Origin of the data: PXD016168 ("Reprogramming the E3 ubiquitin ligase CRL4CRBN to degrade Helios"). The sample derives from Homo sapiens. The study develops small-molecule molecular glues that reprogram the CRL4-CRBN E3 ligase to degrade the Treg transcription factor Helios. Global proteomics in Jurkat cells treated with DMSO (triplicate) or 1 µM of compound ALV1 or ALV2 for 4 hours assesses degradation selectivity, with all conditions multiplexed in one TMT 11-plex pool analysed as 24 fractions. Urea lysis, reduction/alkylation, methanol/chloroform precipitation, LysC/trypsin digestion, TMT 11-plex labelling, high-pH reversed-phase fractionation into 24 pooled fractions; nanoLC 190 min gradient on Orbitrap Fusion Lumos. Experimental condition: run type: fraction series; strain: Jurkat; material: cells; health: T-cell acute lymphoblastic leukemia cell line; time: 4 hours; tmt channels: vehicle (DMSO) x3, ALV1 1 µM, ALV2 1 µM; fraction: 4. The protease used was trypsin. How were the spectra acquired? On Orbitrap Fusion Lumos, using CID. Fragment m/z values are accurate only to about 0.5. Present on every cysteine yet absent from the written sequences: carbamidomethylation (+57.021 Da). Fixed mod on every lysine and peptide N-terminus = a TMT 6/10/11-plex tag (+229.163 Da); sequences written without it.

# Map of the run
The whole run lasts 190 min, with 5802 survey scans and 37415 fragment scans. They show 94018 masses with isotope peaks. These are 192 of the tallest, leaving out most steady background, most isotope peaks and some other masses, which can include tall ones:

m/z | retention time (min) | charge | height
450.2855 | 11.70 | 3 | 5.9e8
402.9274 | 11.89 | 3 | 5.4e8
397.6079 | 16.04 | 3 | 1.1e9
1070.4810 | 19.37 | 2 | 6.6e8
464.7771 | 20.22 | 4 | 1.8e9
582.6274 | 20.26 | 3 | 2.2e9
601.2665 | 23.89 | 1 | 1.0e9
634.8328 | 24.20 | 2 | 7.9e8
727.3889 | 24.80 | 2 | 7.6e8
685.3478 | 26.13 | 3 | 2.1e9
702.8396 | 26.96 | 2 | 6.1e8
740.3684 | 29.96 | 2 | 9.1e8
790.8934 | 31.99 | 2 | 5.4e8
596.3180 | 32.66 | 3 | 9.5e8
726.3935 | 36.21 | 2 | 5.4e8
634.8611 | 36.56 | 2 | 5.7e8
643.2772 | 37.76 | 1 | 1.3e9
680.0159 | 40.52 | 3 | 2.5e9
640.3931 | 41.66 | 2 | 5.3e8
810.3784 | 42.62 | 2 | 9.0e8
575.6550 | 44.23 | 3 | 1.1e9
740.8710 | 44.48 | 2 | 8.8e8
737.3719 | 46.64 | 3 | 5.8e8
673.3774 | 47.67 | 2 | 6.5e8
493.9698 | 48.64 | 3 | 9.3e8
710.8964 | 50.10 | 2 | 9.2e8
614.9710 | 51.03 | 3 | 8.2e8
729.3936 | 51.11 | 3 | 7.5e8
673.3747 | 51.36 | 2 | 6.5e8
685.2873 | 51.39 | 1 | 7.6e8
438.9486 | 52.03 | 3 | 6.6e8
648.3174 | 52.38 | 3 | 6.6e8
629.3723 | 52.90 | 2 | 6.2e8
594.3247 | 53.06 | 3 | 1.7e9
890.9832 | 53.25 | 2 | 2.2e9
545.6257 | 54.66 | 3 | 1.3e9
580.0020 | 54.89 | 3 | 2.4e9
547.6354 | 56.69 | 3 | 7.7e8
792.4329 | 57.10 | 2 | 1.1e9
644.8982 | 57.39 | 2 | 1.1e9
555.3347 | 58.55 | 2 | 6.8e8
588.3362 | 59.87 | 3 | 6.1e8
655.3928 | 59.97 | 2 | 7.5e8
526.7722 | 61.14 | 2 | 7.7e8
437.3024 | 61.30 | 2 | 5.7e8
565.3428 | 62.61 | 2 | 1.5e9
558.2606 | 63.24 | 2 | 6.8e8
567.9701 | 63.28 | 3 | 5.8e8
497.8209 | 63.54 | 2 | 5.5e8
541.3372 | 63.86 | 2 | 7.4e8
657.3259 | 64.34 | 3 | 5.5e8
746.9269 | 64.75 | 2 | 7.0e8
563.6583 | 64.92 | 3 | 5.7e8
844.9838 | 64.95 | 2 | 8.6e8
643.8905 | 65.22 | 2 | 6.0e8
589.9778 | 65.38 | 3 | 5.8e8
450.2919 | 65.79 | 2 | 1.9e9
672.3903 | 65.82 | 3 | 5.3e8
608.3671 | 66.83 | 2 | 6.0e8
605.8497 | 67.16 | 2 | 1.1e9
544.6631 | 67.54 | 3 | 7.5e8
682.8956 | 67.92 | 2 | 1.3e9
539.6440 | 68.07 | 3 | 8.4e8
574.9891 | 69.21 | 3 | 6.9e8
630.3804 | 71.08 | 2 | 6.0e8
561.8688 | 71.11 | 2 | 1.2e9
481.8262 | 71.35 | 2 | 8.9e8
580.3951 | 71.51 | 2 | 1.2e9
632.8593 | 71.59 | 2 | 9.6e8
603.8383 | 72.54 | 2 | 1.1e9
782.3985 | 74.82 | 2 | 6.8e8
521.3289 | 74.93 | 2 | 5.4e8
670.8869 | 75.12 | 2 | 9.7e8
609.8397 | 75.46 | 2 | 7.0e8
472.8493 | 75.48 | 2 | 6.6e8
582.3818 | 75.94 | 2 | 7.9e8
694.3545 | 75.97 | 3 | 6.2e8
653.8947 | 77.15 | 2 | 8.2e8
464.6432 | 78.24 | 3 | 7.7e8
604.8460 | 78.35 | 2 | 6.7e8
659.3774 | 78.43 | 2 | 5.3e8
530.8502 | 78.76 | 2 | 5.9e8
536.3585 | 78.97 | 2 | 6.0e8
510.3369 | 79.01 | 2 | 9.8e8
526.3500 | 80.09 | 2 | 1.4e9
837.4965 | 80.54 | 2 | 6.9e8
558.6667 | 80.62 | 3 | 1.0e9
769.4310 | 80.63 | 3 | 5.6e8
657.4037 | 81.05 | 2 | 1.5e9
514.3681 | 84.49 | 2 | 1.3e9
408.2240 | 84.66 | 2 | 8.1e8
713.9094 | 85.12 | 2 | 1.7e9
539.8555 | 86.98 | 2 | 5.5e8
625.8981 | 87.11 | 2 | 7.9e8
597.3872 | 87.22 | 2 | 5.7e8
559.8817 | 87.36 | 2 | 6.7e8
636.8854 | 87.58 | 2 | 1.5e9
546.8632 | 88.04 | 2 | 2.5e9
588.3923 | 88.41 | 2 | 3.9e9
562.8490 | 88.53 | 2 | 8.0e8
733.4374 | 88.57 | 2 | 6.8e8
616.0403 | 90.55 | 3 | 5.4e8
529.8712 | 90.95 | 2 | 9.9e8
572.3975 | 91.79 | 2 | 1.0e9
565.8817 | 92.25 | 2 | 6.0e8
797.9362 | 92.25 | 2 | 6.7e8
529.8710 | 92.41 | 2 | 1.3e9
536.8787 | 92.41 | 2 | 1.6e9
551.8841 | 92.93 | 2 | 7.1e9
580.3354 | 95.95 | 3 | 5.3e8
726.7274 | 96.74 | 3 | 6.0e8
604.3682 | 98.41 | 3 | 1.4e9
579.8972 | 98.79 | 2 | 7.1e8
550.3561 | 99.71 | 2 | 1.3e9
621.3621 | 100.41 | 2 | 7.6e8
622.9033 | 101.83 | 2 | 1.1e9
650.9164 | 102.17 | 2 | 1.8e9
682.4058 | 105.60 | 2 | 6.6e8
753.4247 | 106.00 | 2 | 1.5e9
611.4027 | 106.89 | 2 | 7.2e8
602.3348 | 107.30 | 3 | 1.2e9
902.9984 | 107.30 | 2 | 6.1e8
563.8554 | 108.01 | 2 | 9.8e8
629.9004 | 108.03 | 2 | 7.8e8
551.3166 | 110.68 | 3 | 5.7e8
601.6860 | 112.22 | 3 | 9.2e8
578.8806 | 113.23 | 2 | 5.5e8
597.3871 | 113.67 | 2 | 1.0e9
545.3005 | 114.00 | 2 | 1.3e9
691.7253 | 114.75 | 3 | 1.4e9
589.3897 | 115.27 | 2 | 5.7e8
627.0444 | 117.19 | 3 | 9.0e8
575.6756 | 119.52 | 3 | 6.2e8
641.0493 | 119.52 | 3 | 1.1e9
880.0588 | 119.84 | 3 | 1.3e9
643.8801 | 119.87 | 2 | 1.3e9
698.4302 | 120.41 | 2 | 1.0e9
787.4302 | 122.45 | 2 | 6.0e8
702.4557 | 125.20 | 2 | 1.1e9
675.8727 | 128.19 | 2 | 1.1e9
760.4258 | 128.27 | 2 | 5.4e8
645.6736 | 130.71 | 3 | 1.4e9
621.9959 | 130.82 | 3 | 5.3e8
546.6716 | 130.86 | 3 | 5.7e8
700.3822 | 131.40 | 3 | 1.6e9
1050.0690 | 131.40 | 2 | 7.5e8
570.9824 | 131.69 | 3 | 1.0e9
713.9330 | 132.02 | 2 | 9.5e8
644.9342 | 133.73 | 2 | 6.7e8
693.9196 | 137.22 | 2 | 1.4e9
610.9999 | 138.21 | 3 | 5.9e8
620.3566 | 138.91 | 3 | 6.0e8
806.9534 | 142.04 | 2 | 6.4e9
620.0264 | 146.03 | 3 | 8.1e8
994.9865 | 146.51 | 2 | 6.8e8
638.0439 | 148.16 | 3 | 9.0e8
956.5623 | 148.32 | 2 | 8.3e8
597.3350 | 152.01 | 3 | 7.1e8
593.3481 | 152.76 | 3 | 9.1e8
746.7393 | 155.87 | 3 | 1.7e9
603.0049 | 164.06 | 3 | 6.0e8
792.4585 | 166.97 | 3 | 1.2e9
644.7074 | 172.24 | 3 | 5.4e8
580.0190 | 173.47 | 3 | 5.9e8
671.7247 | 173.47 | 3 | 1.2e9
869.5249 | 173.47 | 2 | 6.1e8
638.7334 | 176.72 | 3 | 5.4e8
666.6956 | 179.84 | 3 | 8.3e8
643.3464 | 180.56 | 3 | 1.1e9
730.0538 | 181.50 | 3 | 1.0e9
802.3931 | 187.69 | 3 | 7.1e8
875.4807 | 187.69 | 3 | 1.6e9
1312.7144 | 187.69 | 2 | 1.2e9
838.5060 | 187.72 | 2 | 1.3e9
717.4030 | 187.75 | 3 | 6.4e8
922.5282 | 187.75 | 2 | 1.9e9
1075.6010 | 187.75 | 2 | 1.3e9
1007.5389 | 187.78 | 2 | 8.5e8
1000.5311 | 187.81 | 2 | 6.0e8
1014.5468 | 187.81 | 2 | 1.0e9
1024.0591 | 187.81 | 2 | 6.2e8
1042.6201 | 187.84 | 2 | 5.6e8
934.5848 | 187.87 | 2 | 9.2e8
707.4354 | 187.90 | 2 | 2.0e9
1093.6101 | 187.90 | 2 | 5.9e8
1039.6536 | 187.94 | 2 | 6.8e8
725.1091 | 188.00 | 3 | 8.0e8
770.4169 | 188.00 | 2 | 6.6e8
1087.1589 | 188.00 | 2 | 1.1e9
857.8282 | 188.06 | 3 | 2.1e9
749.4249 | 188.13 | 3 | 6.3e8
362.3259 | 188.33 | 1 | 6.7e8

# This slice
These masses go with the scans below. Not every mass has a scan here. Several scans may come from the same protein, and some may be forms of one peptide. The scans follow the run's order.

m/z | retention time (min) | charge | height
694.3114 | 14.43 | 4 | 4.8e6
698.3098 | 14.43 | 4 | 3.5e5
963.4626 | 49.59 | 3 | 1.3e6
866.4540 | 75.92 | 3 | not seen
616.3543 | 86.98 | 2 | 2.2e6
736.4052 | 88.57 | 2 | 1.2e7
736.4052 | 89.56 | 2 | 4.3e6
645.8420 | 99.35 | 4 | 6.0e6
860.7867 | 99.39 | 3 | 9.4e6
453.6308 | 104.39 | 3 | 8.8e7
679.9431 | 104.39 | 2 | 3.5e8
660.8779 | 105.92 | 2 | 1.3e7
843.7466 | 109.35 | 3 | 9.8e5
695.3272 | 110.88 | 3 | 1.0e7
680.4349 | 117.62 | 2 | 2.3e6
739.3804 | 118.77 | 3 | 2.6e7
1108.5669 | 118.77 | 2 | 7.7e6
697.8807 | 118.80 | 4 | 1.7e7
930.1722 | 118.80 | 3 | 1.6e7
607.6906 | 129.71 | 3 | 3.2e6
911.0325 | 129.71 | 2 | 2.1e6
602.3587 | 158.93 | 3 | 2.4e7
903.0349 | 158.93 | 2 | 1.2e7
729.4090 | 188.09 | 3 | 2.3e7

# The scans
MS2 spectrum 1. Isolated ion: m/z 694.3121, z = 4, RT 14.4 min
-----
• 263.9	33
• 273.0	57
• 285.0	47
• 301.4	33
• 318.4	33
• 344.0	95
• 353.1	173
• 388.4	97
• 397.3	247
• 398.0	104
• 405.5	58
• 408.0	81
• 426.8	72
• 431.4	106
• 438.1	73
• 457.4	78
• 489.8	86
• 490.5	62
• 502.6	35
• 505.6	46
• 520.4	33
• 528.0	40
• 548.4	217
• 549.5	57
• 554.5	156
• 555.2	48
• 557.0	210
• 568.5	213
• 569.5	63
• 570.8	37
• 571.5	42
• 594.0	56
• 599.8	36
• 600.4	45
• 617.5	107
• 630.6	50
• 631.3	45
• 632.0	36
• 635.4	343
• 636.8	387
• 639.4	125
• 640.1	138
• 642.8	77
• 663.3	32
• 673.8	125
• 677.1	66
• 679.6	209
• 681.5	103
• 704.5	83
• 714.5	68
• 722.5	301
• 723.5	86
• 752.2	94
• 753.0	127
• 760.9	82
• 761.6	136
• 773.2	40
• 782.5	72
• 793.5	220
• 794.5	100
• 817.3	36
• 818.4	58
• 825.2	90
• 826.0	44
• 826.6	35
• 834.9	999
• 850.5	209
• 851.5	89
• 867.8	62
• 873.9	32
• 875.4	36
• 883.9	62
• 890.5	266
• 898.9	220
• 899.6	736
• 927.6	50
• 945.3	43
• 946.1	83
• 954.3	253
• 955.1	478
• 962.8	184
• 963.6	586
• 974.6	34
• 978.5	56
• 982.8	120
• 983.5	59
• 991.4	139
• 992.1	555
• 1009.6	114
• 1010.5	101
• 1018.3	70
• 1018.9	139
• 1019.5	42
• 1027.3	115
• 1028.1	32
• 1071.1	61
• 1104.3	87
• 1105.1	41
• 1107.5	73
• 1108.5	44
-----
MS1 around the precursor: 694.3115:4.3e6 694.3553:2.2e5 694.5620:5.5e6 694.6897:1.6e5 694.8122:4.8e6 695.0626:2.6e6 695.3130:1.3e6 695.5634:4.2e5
Possible peptides:
* ASCSSQQEFQDHMSEPQHQQR (prob. 0.99)
Source protein: Cip1-interacting zinc finger protein (CIZ1, Q9ULV3)
Identified fragments: 431.4 y3; 568.5 y4; 793.5 y6; 397.3 y6++; 1009.6 y8; 639.4 y10++; 760.9 y12++; 557.0 y13+++; 898.9 y14++; 1027.3 y16++; 301.4 b1; 388.4 b2; 548.4 b3; 635.4 b4; 722.5 b5; 850.5 b6; 1104.3 b17++; 617.5 b4-H2O; 704.5 b5-H2O; 520.4 a3; 549.5 b3 M+1; 569.5 y4 M+1; 723.5 b5 M+1; 794.5 y6 M+1; 851.5 b6 M+1

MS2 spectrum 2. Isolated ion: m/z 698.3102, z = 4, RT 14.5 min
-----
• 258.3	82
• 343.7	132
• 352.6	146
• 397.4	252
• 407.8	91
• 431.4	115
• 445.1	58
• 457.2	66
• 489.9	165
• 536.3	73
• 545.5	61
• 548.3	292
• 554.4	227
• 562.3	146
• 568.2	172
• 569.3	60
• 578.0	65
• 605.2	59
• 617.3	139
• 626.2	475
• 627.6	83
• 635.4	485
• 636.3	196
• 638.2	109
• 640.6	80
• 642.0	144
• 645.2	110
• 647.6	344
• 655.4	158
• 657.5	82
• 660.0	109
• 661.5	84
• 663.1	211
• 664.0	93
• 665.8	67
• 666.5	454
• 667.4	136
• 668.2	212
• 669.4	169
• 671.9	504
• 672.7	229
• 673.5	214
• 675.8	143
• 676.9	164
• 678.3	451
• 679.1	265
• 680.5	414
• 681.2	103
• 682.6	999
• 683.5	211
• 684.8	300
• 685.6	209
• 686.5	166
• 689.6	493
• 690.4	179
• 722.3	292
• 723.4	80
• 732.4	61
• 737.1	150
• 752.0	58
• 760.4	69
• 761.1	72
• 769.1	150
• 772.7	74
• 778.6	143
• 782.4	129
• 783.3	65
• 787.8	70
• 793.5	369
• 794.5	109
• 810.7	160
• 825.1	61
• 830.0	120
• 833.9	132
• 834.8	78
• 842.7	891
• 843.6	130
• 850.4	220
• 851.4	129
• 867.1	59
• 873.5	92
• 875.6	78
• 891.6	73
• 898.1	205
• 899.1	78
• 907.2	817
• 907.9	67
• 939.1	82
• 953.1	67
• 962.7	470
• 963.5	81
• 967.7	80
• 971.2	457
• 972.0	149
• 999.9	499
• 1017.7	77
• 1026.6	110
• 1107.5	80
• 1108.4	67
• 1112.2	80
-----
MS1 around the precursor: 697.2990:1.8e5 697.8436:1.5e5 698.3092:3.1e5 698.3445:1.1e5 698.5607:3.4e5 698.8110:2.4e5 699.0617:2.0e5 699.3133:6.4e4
Against scan 1, the neutral mass is about 15.99 Da heavier. Shared peaks include that scan's b3, b4, b5, b6, y3, y4, y6 and y6++. Shifted by that mass, divided by the ion's charge: scan 1's b17++ to 1112.2, y10++ to 647.6, y12++ to 769.1, y14++ to 907.2.
Possible peptides:
* ASCSSQQEFQDHM[+15.9949]SEPQHQQR (prob. 0.99)
Source protein: Cip1-interacting zinc finger protein (CIZ1, Q9ULV3)
Identified fragments: 431.4 y3; 568.2 y4; 793.5 y6; 397.4 y6++; 647.6 y10++; 769.1 y12++; 842.7 y13++; 907.2 y14++; 971.2 y15++; 548.3 b3; 635.4 b4; 722.3 b5; 850.4 b6; 1107.5 b8; 891.6 b13++; 1112.2 b17++; 569.3 y4 M+1; 636.3 b4 M+1; 723.4 b5 M+1; 794.5 y6 M+1; 851.4 b6 M+1; 1108.4 b8 M+1

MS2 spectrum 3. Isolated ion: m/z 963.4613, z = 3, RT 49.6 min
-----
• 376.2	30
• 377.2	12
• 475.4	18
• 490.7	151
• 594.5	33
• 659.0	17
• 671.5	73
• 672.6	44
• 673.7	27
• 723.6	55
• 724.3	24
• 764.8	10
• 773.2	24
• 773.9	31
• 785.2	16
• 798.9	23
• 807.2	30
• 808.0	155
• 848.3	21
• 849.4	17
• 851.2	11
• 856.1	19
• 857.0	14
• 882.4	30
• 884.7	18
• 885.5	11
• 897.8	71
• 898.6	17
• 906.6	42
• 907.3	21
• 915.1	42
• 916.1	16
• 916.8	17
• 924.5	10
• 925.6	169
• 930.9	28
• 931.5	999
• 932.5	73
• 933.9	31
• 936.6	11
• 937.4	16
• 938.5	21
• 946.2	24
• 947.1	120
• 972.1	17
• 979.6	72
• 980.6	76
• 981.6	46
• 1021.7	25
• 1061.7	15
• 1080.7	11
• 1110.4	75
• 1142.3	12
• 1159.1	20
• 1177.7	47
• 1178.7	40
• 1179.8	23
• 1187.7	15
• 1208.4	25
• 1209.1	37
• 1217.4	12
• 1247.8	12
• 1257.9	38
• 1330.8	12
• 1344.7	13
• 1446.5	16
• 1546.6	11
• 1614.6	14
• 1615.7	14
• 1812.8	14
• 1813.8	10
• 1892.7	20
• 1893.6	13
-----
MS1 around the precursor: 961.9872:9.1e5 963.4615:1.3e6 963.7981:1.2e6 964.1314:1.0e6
Possible peptides:
* SNSQSDSHDEEVS[+79.9663]PTPPNPVVK (prob. 0.98)
Source protein: cAMP-dependent protein kinase type I-beta regulatory subunit (PRKAR1B, P31321)
Identified fragments: 376.2 y1; 671.5 y4; 882.4 y6; 979.6 y7; 490.7 y7++; 1177.7 y9; 848.3 b6; 594.5 b9++; 723.6 b11++; 807.2 b13-H3PO4++; 906.6 b15-H3PO4++; 1208.4 b21-H3PO4++; 1178.7 y9 M+1

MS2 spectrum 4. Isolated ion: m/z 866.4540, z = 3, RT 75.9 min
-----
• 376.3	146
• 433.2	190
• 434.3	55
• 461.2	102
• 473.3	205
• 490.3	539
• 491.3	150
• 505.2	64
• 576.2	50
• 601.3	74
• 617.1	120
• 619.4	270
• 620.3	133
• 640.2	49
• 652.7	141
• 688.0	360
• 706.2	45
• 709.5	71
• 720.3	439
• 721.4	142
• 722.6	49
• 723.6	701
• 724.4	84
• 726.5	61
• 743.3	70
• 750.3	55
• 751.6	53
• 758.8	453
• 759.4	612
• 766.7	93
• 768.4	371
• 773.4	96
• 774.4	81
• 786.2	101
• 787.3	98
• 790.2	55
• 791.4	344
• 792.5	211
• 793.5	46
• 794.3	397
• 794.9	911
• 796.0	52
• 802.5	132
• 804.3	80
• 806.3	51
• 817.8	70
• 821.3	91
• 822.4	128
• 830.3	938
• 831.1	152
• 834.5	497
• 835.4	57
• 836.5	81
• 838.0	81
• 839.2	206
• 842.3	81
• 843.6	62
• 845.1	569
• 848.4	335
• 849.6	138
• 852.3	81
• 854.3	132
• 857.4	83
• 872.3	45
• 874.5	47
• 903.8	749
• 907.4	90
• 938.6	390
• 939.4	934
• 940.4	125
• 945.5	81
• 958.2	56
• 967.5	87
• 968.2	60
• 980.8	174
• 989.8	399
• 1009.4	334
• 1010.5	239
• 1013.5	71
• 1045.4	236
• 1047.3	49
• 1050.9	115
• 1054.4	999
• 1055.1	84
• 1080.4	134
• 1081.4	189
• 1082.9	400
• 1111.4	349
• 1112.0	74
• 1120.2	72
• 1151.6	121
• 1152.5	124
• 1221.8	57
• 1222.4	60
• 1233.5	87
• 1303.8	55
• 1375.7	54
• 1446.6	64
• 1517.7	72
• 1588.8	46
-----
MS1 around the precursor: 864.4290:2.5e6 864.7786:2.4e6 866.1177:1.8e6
Possible peptides:
* KEEEEEAAAAAAM[+15.9949]ATEGGK as its M+1 isotope (prob. 0.99)
Source protein: Transcription factor Sp4 (SP4, Q02446)
Identified fragments: 376.3 y1; 433.2 y2; 490.3 y3; 619.4 y4; 720.3 y5; 791.4 y6; 938.6 y7; 1009.4 y8; 505.2 y8++; 1080.4 y9; 1151.6 y10; 576.2 y10++; 617.1 b6++; 1303.8 b7; 688.0 b8++; 723.6 b9++; 759.4 b10++; 794.3 b11++; 830.3 b12++; 903.8 b13++; 939.4 b14++; 989.8 b15++; 1054.4 b16++; 1082.9 b17++; 1111.4 b18++; 473.3 y3-NH3; 601.3 y4-H2O; 773.4 y6-H2O; 821.3 b12-NH3++ or b12-H2O++; 434.3 y2 M+1; 491.3 y3 M+1; 620.3 y4 M+1; 721.4 y5 M+1; 792.5 y6 M+1; 1010.5 y8 M+1

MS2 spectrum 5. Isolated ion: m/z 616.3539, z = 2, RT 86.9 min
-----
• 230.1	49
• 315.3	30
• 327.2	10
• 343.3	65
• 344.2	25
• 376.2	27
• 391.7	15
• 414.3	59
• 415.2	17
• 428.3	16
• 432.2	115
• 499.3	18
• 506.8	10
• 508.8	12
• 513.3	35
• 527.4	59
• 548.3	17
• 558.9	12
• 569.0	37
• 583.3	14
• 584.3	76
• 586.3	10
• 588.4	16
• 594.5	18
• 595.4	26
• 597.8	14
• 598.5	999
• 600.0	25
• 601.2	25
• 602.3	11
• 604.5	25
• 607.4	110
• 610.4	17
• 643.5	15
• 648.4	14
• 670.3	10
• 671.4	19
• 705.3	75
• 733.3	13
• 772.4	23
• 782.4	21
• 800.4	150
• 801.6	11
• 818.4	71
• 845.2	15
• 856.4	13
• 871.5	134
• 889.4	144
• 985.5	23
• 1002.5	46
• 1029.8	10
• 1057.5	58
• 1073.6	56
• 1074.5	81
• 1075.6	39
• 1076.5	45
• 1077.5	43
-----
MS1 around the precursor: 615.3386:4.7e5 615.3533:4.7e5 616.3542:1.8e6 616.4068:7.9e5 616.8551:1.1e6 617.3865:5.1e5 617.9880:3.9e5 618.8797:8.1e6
Possible peptides:
* LALGSEAWR (prob. 0.99)
Source protein: E3 ubiquitin-protein ligase RNF26 (RNF26, Q9BY78)
Identified fragments: 432.2 y3; 705.3 y6; 818.4 y7; 889.4 y8; 343.3 b1; 414.3 b2; 527.4 b3; 584.3 b4; 671.4 b5; 800.4 b6; 871.5 b7; 1057.5 b8; 782.4 b6-H2O; 315.3 a1; 772.4 a6; 607.4 p-H2O++; 801.6 b6 M+1

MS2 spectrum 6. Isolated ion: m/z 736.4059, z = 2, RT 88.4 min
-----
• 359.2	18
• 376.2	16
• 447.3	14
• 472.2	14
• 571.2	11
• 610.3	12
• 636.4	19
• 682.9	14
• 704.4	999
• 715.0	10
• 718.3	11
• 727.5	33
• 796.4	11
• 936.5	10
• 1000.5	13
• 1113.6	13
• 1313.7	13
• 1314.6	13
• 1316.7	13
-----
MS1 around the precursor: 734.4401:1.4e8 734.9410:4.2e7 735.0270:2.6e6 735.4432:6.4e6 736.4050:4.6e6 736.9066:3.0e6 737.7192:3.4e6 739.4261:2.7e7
Possible peptides:
* EIGM[+15.9949]WYAK (prob. 0.90)
Source protein: ATP-dependent DNA/RNA helicase DHX36 (DHX36, Q9H2U1)
Identified fragments: 376.2 y1; 610.3 y3; 727.5 p-H2O++

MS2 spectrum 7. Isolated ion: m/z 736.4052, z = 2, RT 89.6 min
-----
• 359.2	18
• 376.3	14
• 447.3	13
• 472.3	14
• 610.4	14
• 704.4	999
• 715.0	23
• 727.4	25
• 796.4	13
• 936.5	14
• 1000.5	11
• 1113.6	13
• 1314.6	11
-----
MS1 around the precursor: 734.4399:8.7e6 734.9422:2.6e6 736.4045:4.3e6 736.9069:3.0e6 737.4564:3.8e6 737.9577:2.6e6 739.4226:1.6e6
Possible peptides:
* EIGM[+15.9949]WYAK (prob. 0.90)
Source protein: ATP-dependent DNA/RNA helicase DHX36 (DHX36, Q9H2U1)
Identified fragments: 376.3 y1; 447.3 y2; 610.4 y3; 472.3 b2; 727.4 p-H2O++

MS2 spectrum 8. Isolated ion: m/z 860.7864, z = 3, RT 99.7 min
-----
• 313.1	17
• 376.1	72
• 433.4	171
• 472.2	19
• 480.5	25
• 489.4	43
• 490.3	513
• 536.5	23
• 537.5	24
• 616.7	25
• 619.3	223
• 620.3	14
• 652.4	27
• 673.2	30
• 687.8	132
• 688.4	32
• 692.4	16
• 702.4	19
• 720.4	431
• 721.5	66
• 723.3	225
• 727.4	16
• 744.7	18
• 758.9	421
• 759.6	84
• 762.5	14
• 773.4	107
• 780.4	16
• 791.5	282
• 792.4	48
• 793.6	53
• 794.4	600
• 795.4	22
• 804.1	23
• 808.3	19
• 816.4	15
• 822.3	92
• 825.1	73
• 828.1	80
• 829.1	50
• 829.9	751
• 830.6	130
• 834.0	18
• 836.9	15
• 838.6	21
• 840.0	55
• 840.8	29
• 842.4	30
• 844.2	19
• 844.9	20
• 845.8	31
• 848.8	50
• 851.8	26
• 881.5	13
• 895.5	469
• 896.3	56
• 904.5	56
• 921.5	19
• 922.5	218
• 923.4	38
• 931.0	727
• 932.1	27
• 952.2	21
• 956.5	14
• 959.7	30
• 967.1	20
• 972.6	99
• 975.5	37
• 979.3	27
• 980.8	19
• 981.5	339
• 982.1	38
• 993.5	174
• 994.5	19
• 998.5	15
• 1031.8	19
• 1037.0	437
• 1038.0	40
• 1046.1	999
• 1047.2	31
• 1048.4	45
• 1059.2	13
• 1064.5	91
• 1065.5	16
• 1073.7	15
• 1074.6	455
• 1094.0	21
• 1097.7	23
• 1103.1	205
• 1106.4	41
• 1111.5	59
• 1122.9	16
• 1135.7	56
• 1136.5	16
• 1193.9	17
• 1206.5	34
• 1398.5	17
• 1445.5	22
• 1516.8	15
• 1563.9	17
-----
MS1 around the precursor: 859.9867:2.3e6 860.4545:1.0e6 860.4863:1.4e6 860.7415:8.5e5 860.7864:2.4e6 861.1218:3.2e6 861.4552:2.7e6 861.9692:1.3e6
Possible peptides:
* KEEEEEAAAAAAMATEGGK (prob. 0.99)
Source protein: Transcription factor Sp4 (SP4, Q02446)
Identified fragments: 376.1 y1; 433.4 y2; 490.3 y3; 619.3 y4; 720.4 y5; 791.5 y6; 922.5 y7; 993.5 y8; 1064.5 y9; 1135.7 y10; 1206.5 y11; 804.1 y15++; 652.4 b7++; 687.8 b8++; 723.3 b9++; 1516.8 b10; 758.9 b10++; 794.4 b11++; 829.9 b12++; 895.5 b13++; 931.0 b14++; 981.5 b15++; 1046.1 b16++; 1074.6 b17++; 1103.1 b18++; 773.4 y6-H2O; 904.5 y7-H2O; 975.5 y8-H2O; 972.6 b15-H2O++; 1037.0 b16-H2O++; 1094.0 b18-H2O++; 620.3 y4 M+1; 721.5 y5 M+1; 792.4 y6 M+1; 923.4 y7 M+1; 994.5 y8 M+1; 1065.5 y9 M+1; 1136.5 y10 M+1

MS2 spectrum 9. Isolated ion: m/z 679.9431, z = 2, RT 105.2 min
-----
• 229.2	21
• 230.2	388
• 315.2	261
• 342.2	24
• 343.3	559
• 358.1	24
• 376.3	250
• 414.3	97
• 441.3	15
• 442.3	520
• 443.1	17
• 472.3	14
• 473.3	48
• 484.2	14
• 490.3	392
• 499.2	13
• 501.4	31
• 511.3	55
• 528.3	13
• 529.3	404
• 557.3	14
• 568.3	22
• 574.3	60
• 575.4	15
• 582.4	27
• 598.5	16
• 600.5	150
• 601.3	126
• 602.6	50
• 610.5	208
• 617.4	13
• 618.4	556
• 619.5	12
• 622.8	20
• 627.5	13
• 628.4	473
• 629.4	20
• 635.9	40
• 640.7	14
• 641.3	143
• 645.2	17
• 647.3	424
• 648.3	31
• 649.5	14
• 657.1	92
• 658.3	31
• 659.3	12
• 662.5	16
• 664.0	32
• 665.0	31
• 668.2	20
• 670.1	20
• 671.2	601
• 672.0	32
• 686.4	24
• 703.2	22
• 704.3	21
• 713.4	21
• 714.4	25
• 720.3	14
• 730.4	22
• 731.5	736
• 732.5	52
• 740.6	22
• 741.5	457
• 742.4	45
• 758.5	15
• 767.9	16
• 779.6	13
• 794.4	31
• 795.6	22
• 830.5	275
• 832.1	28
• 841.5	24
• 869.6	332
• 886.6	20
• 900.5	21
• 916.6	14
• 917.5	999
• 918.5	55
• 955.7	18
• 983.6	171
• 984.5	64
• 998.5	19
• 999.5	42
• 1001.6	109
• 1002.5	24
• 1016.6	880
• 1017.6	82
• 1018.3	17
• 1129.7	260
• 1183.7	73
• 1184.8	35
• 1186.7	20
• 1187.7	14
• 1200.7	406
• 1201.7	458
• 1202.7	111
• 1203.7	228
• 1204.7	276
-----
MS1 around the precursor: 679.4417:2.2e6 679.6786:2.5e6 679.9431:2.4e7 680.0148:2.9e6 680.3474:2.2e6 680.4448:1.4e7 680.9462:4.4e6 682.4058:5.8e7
Possible peptides:
* LVSVLQNK (prob. 0.99)
Source protein: Alanine--tRNA ligase, cytoplasmic (AARS1, P49588)
Identified fragments: 376.3 y1; 490.3 y2; 618.4 y3; 731.5 y4; 830.5 y5; 917.5 y6; 1016.6 y7; 343.3 b1; 442.3 b2; 529.3 b3; 628.4 b4; 741.5 b5; 869.6 b6; 983.6 b7; 473.3 y2-NH3; 714.4 y4-NH3; 900.5 y6-NH3; 999.5 y7-NH3; 511.3 b3-H2O; 610.5 b4-H2O; 315.2 a1; 414.3 a2; 501.4 a3; 841.5 a6; 600.5 a4 or y3-H2O; 671.2 p-H2O++; 443.1 b2 M+1; 619.5 y3 M+1; 629.4 b4 M+1; 732.5 y4 M+1; 742.4 b5 M+1; 918.5 y6 M+1; 984.5 b7 M+1; 1017.6 y7 M+1

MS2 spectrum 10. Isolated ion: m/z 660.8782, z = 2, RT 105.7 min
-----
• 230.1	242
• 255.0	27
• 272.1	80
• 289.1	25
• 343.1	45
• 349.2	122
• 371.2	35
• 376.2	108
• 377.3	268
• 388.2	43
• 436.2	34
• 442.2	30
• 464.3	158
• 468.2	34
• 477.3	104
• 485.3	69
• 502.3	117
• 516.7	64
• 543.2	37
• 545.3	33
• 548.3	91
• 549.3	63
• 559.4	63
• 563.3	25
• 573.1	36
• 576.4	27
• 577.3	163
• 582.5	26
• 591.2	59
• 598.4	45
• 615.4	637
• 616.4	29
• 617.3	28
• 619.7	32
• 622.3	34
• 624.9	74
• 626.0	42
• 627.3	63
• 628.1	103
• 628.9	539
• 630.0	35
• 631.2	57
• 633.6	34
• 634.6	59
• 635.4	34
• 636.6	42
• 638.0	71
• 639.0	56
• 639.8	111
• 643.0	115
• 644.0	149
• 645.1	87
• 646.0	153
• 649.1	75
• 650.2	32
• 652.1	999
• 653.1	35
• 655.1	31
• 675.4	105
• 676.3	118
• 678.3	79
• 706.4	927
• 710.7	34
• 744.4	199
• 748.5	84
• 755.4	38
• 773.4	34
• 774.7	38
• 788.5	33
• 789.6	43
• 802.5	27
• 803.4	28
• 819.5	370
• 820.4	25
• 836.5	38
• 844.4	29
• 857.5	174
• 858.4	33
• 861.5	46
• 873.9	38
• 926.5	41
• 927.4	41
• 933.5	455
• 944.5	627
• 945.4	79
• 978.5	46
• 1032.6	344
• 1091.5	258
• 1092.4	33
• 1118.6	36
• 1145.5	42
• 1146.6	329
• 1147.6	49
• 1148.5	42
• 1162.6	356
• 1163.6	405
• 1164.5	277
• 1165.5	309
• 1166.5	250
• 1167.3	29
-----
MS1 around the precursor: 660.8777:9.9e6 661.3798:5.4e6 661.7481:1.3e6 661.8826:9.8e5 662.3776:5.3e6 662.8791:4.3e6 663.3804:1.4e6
Possible peptides:
* FSLEINVNR (prob. 0.99)
Source protein: E3 ubiquitin-protein ligase RLIM (RLIM, Q9NVW2)
Identified fragments: 289.1 y2; 388.2 y3; 502.3 y4; 615.4 y5; 744.4 y6; 857.5 y7; 944.5 y8; 377.3 b1; 464.3 b2; 577.3 b3; 706.4 b4; 819.5 b5; 933.5 b6; 1032.6 b7; 1146.6 b8; 272.1 y2-NH3; 371.2 y3-NH3; 485.3 y4-NH3; 598.4 y5-NH3; 926.5 y8-H2O; 559.4 b3-H2O; 349.2 a1; 436.2 a2; 678.3 a4; 1118.6 a8; 652.1 p-H2O++; 616.4 y5 M+1; 820.4 b5 M+1; 858.4 y7 M+1; 945.4 y8 M+1; 1147.6 b8 M+1

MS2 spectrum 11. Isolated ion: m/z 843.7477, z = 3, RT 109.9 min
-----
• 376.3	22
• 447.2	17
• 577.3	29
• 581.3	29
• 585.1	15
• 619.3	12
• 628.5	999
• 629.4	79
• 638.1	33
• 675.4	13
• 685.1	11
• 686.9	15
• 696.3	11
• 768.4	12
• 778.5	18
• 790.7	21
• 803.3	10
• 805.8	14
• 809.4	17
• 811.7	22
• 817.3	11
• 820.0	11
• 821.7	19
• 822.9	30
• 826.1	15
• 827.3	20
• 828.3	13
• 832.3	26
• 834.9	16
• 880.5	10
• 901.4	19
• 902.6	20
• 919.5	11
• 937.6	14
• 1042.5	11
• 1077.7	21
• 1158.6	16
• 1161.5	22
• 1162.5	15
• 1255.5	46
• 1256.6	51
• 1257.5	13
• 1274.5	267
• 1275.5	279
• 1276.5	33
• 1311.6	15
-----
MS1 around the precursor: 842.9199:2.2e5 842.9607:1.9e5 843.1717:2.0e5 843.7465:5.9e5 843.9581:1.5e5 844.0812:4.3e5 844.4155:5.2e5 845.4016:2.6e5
Possible peptides:
* MDTPEDQDLPPCPEDIAK (prob. 0.99)
Source protein: Cip1-interacting zinc finger protein (CIZ1, Q9ULV3)
Identified fragments: 376.3 y1; 1255.5 y9; 628.5 y9++; 577.3 b3; 1161.5 b8; 581.3 b8++; 1274.5 b9; 1077.7 b17++; 1256.6 b9-H2O; 1162.5 b8 M+1

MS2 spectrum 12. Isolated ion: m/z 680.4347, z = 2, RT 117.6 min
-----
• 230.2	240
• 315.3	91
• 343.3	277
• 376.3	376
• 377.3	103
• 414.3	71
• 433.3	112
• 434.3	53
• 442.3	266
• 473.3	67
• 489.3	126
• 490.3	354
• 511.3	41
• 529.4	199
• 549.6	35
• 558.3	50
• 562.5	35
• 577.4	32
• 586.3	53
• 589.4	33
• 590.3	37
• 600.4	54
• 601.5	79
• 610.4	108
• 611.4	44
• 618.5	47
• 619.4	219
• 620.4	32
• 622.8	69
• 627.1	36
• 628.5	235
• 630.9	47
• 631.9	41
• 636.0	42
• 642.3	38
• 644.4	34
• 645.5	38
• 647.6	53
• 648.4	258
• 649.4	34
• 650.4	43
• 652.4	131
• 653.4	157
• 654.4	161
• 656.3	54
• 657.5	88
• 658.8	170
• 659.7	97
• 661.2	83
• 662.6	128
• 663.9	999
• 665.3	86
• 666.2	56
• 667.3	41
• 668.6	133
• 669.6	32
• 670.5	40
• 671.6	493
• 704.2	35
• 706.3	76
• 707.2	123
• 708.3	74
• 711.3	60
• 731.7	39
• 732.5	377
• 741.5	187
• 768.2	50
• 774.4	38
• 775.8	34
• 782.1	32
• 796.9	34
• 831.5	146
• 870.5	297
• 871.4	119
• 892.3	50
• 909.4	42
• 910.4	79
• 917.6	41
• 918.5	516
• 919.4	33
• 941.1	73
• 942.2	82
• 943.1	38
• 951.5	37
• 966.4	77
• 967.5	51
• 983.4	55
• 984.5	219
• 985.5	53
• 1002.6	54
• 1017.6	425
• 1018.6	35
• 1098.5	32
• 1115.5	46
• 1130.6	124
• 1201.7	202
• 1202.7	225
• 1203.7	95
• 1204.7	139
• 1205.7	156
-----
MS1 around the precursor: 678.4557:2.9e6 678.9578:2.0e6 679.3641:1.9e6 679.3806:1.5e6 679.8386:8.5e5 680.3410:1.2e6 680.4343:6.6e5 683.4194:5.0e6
Compared with scan 9, the neutral mass is about 0.98 Da heavier. The peaks in common include scan 9's b1, b2, b3, b4, b5, y1 and y2.
Possible peptides:
* LVSVLQ[+0.9840]NK (prob. 0.99)
Source protein: Alanine--tRNA ligase, cytoplasmic (AARS1, P49588)
Identified fragments: 376.3 y1; 490.3 y2; 619.4 y3; 732.5 y4; 831.5 y5; 918.5 y6; 1017.6 y7; 343.3 b1; 442.3 b2; 529.4 b3; 628.5 b4; 741.5 b5; 870.5 b6; 984.5 b7; 473.3 y2-NH3; 511.3 b3-H2O; 610.4 b4-H2O; 315.3 a1; 414.3 a2; 600.4 a4; 671.6 p-H2O++; 377.3 y1 M+1; 611.4 b4-H2O M+1; 620.4 y3 M+1; 871.4 b6 M+1; 919.4 y6 M+1; 985.5 b7 M+1; 1018.6 y7 M+1

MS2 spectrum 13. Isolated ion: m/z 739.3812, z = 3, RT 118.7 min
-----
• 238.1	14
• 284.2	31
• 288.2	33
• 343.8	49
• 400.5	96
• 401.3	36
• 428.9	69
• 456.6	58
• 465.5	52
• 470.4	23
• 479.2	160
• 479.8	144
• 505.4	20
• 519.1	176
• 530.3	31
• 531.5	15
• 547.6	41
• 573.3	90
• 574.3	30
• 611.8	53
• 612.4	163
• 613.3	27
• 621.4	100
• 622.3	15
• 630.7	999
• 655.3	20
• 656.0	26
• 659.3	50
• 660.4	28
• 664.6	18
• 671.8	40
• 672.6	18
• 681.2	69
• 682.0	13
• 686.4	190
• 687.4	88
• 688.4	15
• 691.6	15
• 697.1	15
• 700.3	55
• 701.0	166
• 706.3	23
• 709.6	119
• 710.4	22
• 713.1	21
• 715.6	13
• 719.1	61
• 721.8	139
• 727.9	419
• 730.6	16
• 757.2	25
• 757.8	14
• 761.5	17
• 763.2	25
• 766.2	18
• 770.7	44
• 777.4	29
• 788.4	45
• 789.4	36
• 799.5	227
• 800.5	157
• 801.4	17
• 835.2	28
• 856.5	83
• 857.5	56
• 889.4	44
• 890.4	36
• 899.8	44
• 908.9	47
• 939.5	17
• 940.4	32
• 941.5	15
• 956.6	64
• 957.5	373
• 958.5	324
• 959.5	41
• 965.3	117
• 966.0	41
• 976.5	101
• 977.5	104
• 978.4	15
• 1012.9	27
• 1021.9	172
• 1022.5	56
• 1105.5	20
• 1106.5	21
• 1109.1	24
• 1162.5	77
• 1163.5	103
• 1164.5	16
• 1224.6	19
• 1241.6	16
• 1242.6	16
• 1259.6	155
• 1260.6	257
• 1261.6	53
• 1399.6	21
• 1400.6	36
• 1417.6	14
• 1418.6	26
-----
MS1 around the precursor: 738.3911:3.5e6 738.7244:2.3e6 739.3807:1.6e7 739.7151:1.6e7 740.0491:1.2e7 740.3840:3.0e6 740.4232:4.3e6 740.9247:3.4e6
Possible peptides:
* DNNLLGTPGESTEEELLR (prob. 0.99)
Source protein: E3 ubiquitin-protein ligase RLIM (RLIM, Q9NVW2)
Identified fragments: 288.2 y2; 530.3 y4; 659.3 y5; 788.4 y6; 889.4 y7; 976.5 y8; 1105.5 y9; 1162.5 y10; 1259.6 y11; 630.7 y11++; 1417.6 y13; 709.6 y13++; 573.3 b3; 686.4 b4; 799.5 b5; 400.5 b5++; 856.5 b6; 957.5 b7; 479.2 b7++; 965.3 b16++; 1021.9 b17++; 1400.6 y13-NH3; 611.8 b10-H2O++; 655.3 b11-H2O++; 531.5 y4 M+1; 574.3 b3 M+1; 660.4 y5 M+1; 687.4 b4 M+1; 857.5 b6 M+1

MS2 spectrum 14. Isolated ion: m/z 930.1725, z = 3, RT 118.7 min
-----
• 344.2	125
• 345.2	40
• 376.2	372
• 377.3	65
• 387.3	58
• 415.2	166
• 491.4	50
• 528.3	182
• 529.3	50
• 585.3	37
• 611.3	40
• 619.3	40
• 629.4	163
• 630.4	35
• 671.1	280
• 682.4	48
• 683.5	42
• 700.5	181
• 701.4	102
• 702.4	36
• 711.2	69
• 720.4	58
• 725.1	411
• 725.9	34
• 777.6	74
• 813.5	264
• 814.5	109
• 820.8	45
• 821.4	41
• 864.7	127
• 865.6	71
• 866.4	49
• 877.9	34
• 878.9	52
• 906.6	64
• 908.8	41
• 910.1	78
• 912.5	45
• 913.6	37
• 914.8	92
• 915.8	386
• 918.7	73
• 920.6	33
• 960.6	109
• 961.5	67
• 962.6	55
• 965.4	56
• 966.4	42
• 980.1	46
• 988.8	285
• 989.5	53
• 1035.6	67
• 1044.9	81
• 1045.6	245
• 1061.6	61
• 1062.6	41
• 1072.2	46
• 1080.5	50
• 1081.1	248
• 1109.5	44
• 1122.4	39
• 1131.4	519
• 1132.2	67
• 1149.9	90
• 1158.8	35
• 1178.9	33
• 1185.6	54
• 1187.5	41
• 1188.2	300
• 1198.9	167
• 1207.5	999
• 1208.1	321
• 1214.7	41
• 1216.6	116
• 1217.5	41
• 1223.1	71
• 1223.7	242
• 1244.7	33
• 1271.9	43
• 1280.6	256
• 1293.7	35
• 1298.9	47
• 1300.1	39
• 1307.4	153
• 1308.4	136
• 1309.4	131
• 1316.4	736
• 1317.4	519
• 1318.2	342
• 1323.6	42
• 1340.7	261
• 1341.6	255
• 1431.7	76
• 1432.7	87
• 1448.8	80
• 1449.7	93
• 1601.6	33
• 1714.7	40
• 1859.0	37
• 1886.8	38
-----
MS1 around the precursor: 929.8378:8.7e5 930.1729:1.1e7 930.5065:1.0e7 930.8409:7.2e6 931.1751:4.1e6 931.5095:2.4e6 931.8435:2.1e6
Possible peptides:
* NALTALFTSSGRPPSQPNTQDK (prob. 0.99)
Source protein: Cip1-interacting zinc finger protein (CIZ1, Q9ULV3)
Identified fragments: 376.2 y1; 491.4 y2; 619.3 y3; 720.4 y4; 1340.7 y10; 671.1 y10++; 777.6 y12++; 864.7 y14++; 914.8 y15++; 988.8 y16++; 1044.9 y17++; 1080.5 y18++; 1131.4 y19++; 1223.1 y21++; 344.2 b1; 415.2 b2; 528.3 b3; 629.4 b4; 700.5 b5; 813.5 b6; 960.6 b7; 1061.6 b8; 1448.8 b12; 725.1 b12++; 1149.9 b20++; 1207.5 b21++; 1323.6 y10-NH3; 611.3 b4-H2O; 682.4 b5-H2O; 1431.7 b12-NH3; 387.3 a2; 377.3 y1 M+1; 529.3 b3 M+1; 630.4 b4 M+1; 701.4 b5 M+1; 814.5 b6 M+1; 961.5 b7 M+1; 1062.6 b8 M+1; 1341.6 y10 M+1

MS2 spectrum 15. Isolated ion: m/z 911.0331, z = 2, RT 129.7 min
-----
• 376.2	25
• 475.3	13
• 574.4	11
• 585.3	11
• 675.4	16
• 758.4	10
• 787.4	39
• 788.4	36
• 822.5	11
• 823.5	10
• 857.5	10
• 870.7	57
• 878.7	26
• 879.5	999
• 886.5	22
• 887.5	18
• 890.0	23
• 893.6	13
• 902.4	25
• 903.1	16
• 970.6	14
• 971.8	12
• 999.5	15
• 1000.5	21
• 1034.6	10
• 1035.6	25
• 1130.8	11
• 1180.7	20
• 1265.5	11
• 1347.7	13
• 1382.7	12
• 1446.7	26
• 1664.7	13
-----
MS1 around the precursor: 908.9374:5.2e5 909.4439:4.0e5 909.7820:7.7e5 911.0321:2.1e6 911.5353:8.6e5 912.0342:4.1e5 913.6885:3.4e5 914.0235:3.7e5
Possible peptides:
* NLQSDVLM[+15.9949]TVVK (prob. 0.90)
Source protein: ATP-dependent DNA/RNA helicase DHX36 (DHX36, Q9H2U1)
Identified fragments: 376.2 y1; 475.3 y2; 574.4 y3; 675.4 y4; 822.5 y5; 585.3 b3; 787.4 b5; 886.5 b6; 999.5 b7

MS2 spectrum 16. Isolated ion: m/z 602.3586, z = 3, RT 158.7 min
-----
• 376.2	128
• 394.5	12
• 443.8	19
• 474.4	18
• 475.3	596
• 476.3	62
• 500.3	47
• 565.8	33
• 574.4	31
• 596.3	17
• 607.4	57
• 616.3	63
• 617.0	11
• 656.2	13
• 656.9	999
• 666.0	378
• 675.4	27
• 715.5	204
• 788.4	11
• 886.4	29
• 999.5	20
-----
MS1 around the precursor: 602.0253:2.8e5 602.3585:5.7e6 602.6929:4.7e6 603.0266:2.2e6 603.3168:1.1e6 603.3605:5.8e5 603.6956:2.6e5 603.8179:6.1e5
Against scan 15, this peptide measures about 16.00 Da lighter. Shared peaks include scan 15's b6, b7, y1, y2, y3 and y4.
Possible peptides:
* NLQSDVLMTVVK (prob. 0.99)
Source protein: ATP-dependent DNA/RNA helicase DHX36 (DHX36, Q9H2U1)
Identified fragments: 376.2 y1; 475.3 y2; 574.4 y3; 675.4 y4; 886.4 b6; 999.5 b7; 500.3 b7++; 565.8 b8++; 616.3 b9++; 666.0 b10++; 715.5 b11++; 607.4 b9-H2O++; 656.9 b10-H2O++; 476.3 y2 M+1

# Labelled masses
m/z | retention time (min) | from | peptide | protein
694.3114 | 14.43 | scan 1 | ASCSSQQEFQDHMSEPQHQQR | CIZ1
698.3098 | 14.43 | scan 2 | ASCSSQQEFQDHM[+15.9949]SEPQHQQR | CIZ1
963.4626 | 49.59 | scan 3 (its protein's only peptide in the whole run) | SNSQSDSHDEEVS[+79.9663]PTPPNPVVK | PRKAR1B (rests on one peptide)
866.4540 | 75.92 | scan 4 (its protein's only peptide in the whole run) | KEEEEEAAAAAAM[+15.9949]ATEGGK as its M+1 isotope | SP4 (rests on one peptide)
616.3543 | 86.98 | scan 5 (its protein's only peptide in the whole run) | LALGSEAWR | RNF26 (rests on one peptide)
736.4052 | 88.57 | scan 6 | EIGM[+15.9949]WYAK | DHX36
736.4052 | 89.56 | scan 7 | EIGM[+15.9949]WYAK | DHX36
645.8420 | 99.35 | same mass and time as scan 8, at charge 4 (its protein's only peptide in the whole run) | KEEEEEAAAAAAMATEGGK | SP4 (rests on one peptide)
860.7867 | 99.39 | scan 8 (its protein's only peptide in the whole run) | KEEEEEAAAAAAMATEGGK | SP4 (rests on one peptide)
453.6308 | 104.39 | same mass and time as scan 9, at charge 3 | LVSVLQNK | AARS1
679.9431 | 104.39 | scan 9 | LVSVLQNK | AARS1
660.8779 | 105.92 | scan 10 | FSLEINVNR | RLIM
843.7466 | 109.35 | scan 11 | MDTPEDQDLPPCPEDIAK | CIZ1
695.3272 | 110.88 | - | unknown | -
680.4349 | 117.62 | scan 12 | LVSVLQ[+0.9840]NK | AARS1
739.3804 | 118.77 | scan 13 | DNNLLGTPGESTEEELLR | RLIM
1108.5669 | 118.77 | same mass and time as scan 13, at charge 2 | DNNLLGTPGESTEEELLR | RLIM
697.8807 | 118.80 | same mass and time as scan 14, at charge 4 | NALTALFTSSGRPPSQPNTQDK | CIZ1
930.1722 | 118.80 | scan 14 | NALTALFTSSGRPPSQPNTQDK | CIZ1
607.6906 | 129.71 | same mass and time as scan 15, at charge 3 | NLQSDVLM[+15.9949]TVVK | DHX36
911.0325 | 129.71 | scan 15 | NLQSDVLM[+15.9949]TVVK | DHX36
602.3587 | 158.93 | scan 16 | NLQSDVLMTVVK | DHX36
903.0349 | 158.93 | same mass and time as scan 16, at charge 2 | NLQSDVLMTVVK | DHX36
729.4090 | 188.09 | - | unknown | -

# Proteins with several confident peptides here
- Scans 1, 2, 11 and 14: 3 peptides of Cip1-interacting zinc finger protein (CIZ1, Q9ULV3). These scans cover residues 223-240, 600-620 and 854-875 of its 898 residues.
- Scans 6, 7, 15 and 16: 2 peptides of ATP-dependent DNA/RNA helicase DHX36 (DHX36, Q9H2U1). These scans cover residues 61-68 and 340-351 of its 1008 residues.
- Scans 10 and 13: 2 peptides of E3 ubiquitin-protein ligase RLIM (RLIM, Q9NVW2). These scans cover residues 49-66 and 137-145 of its 624 residues.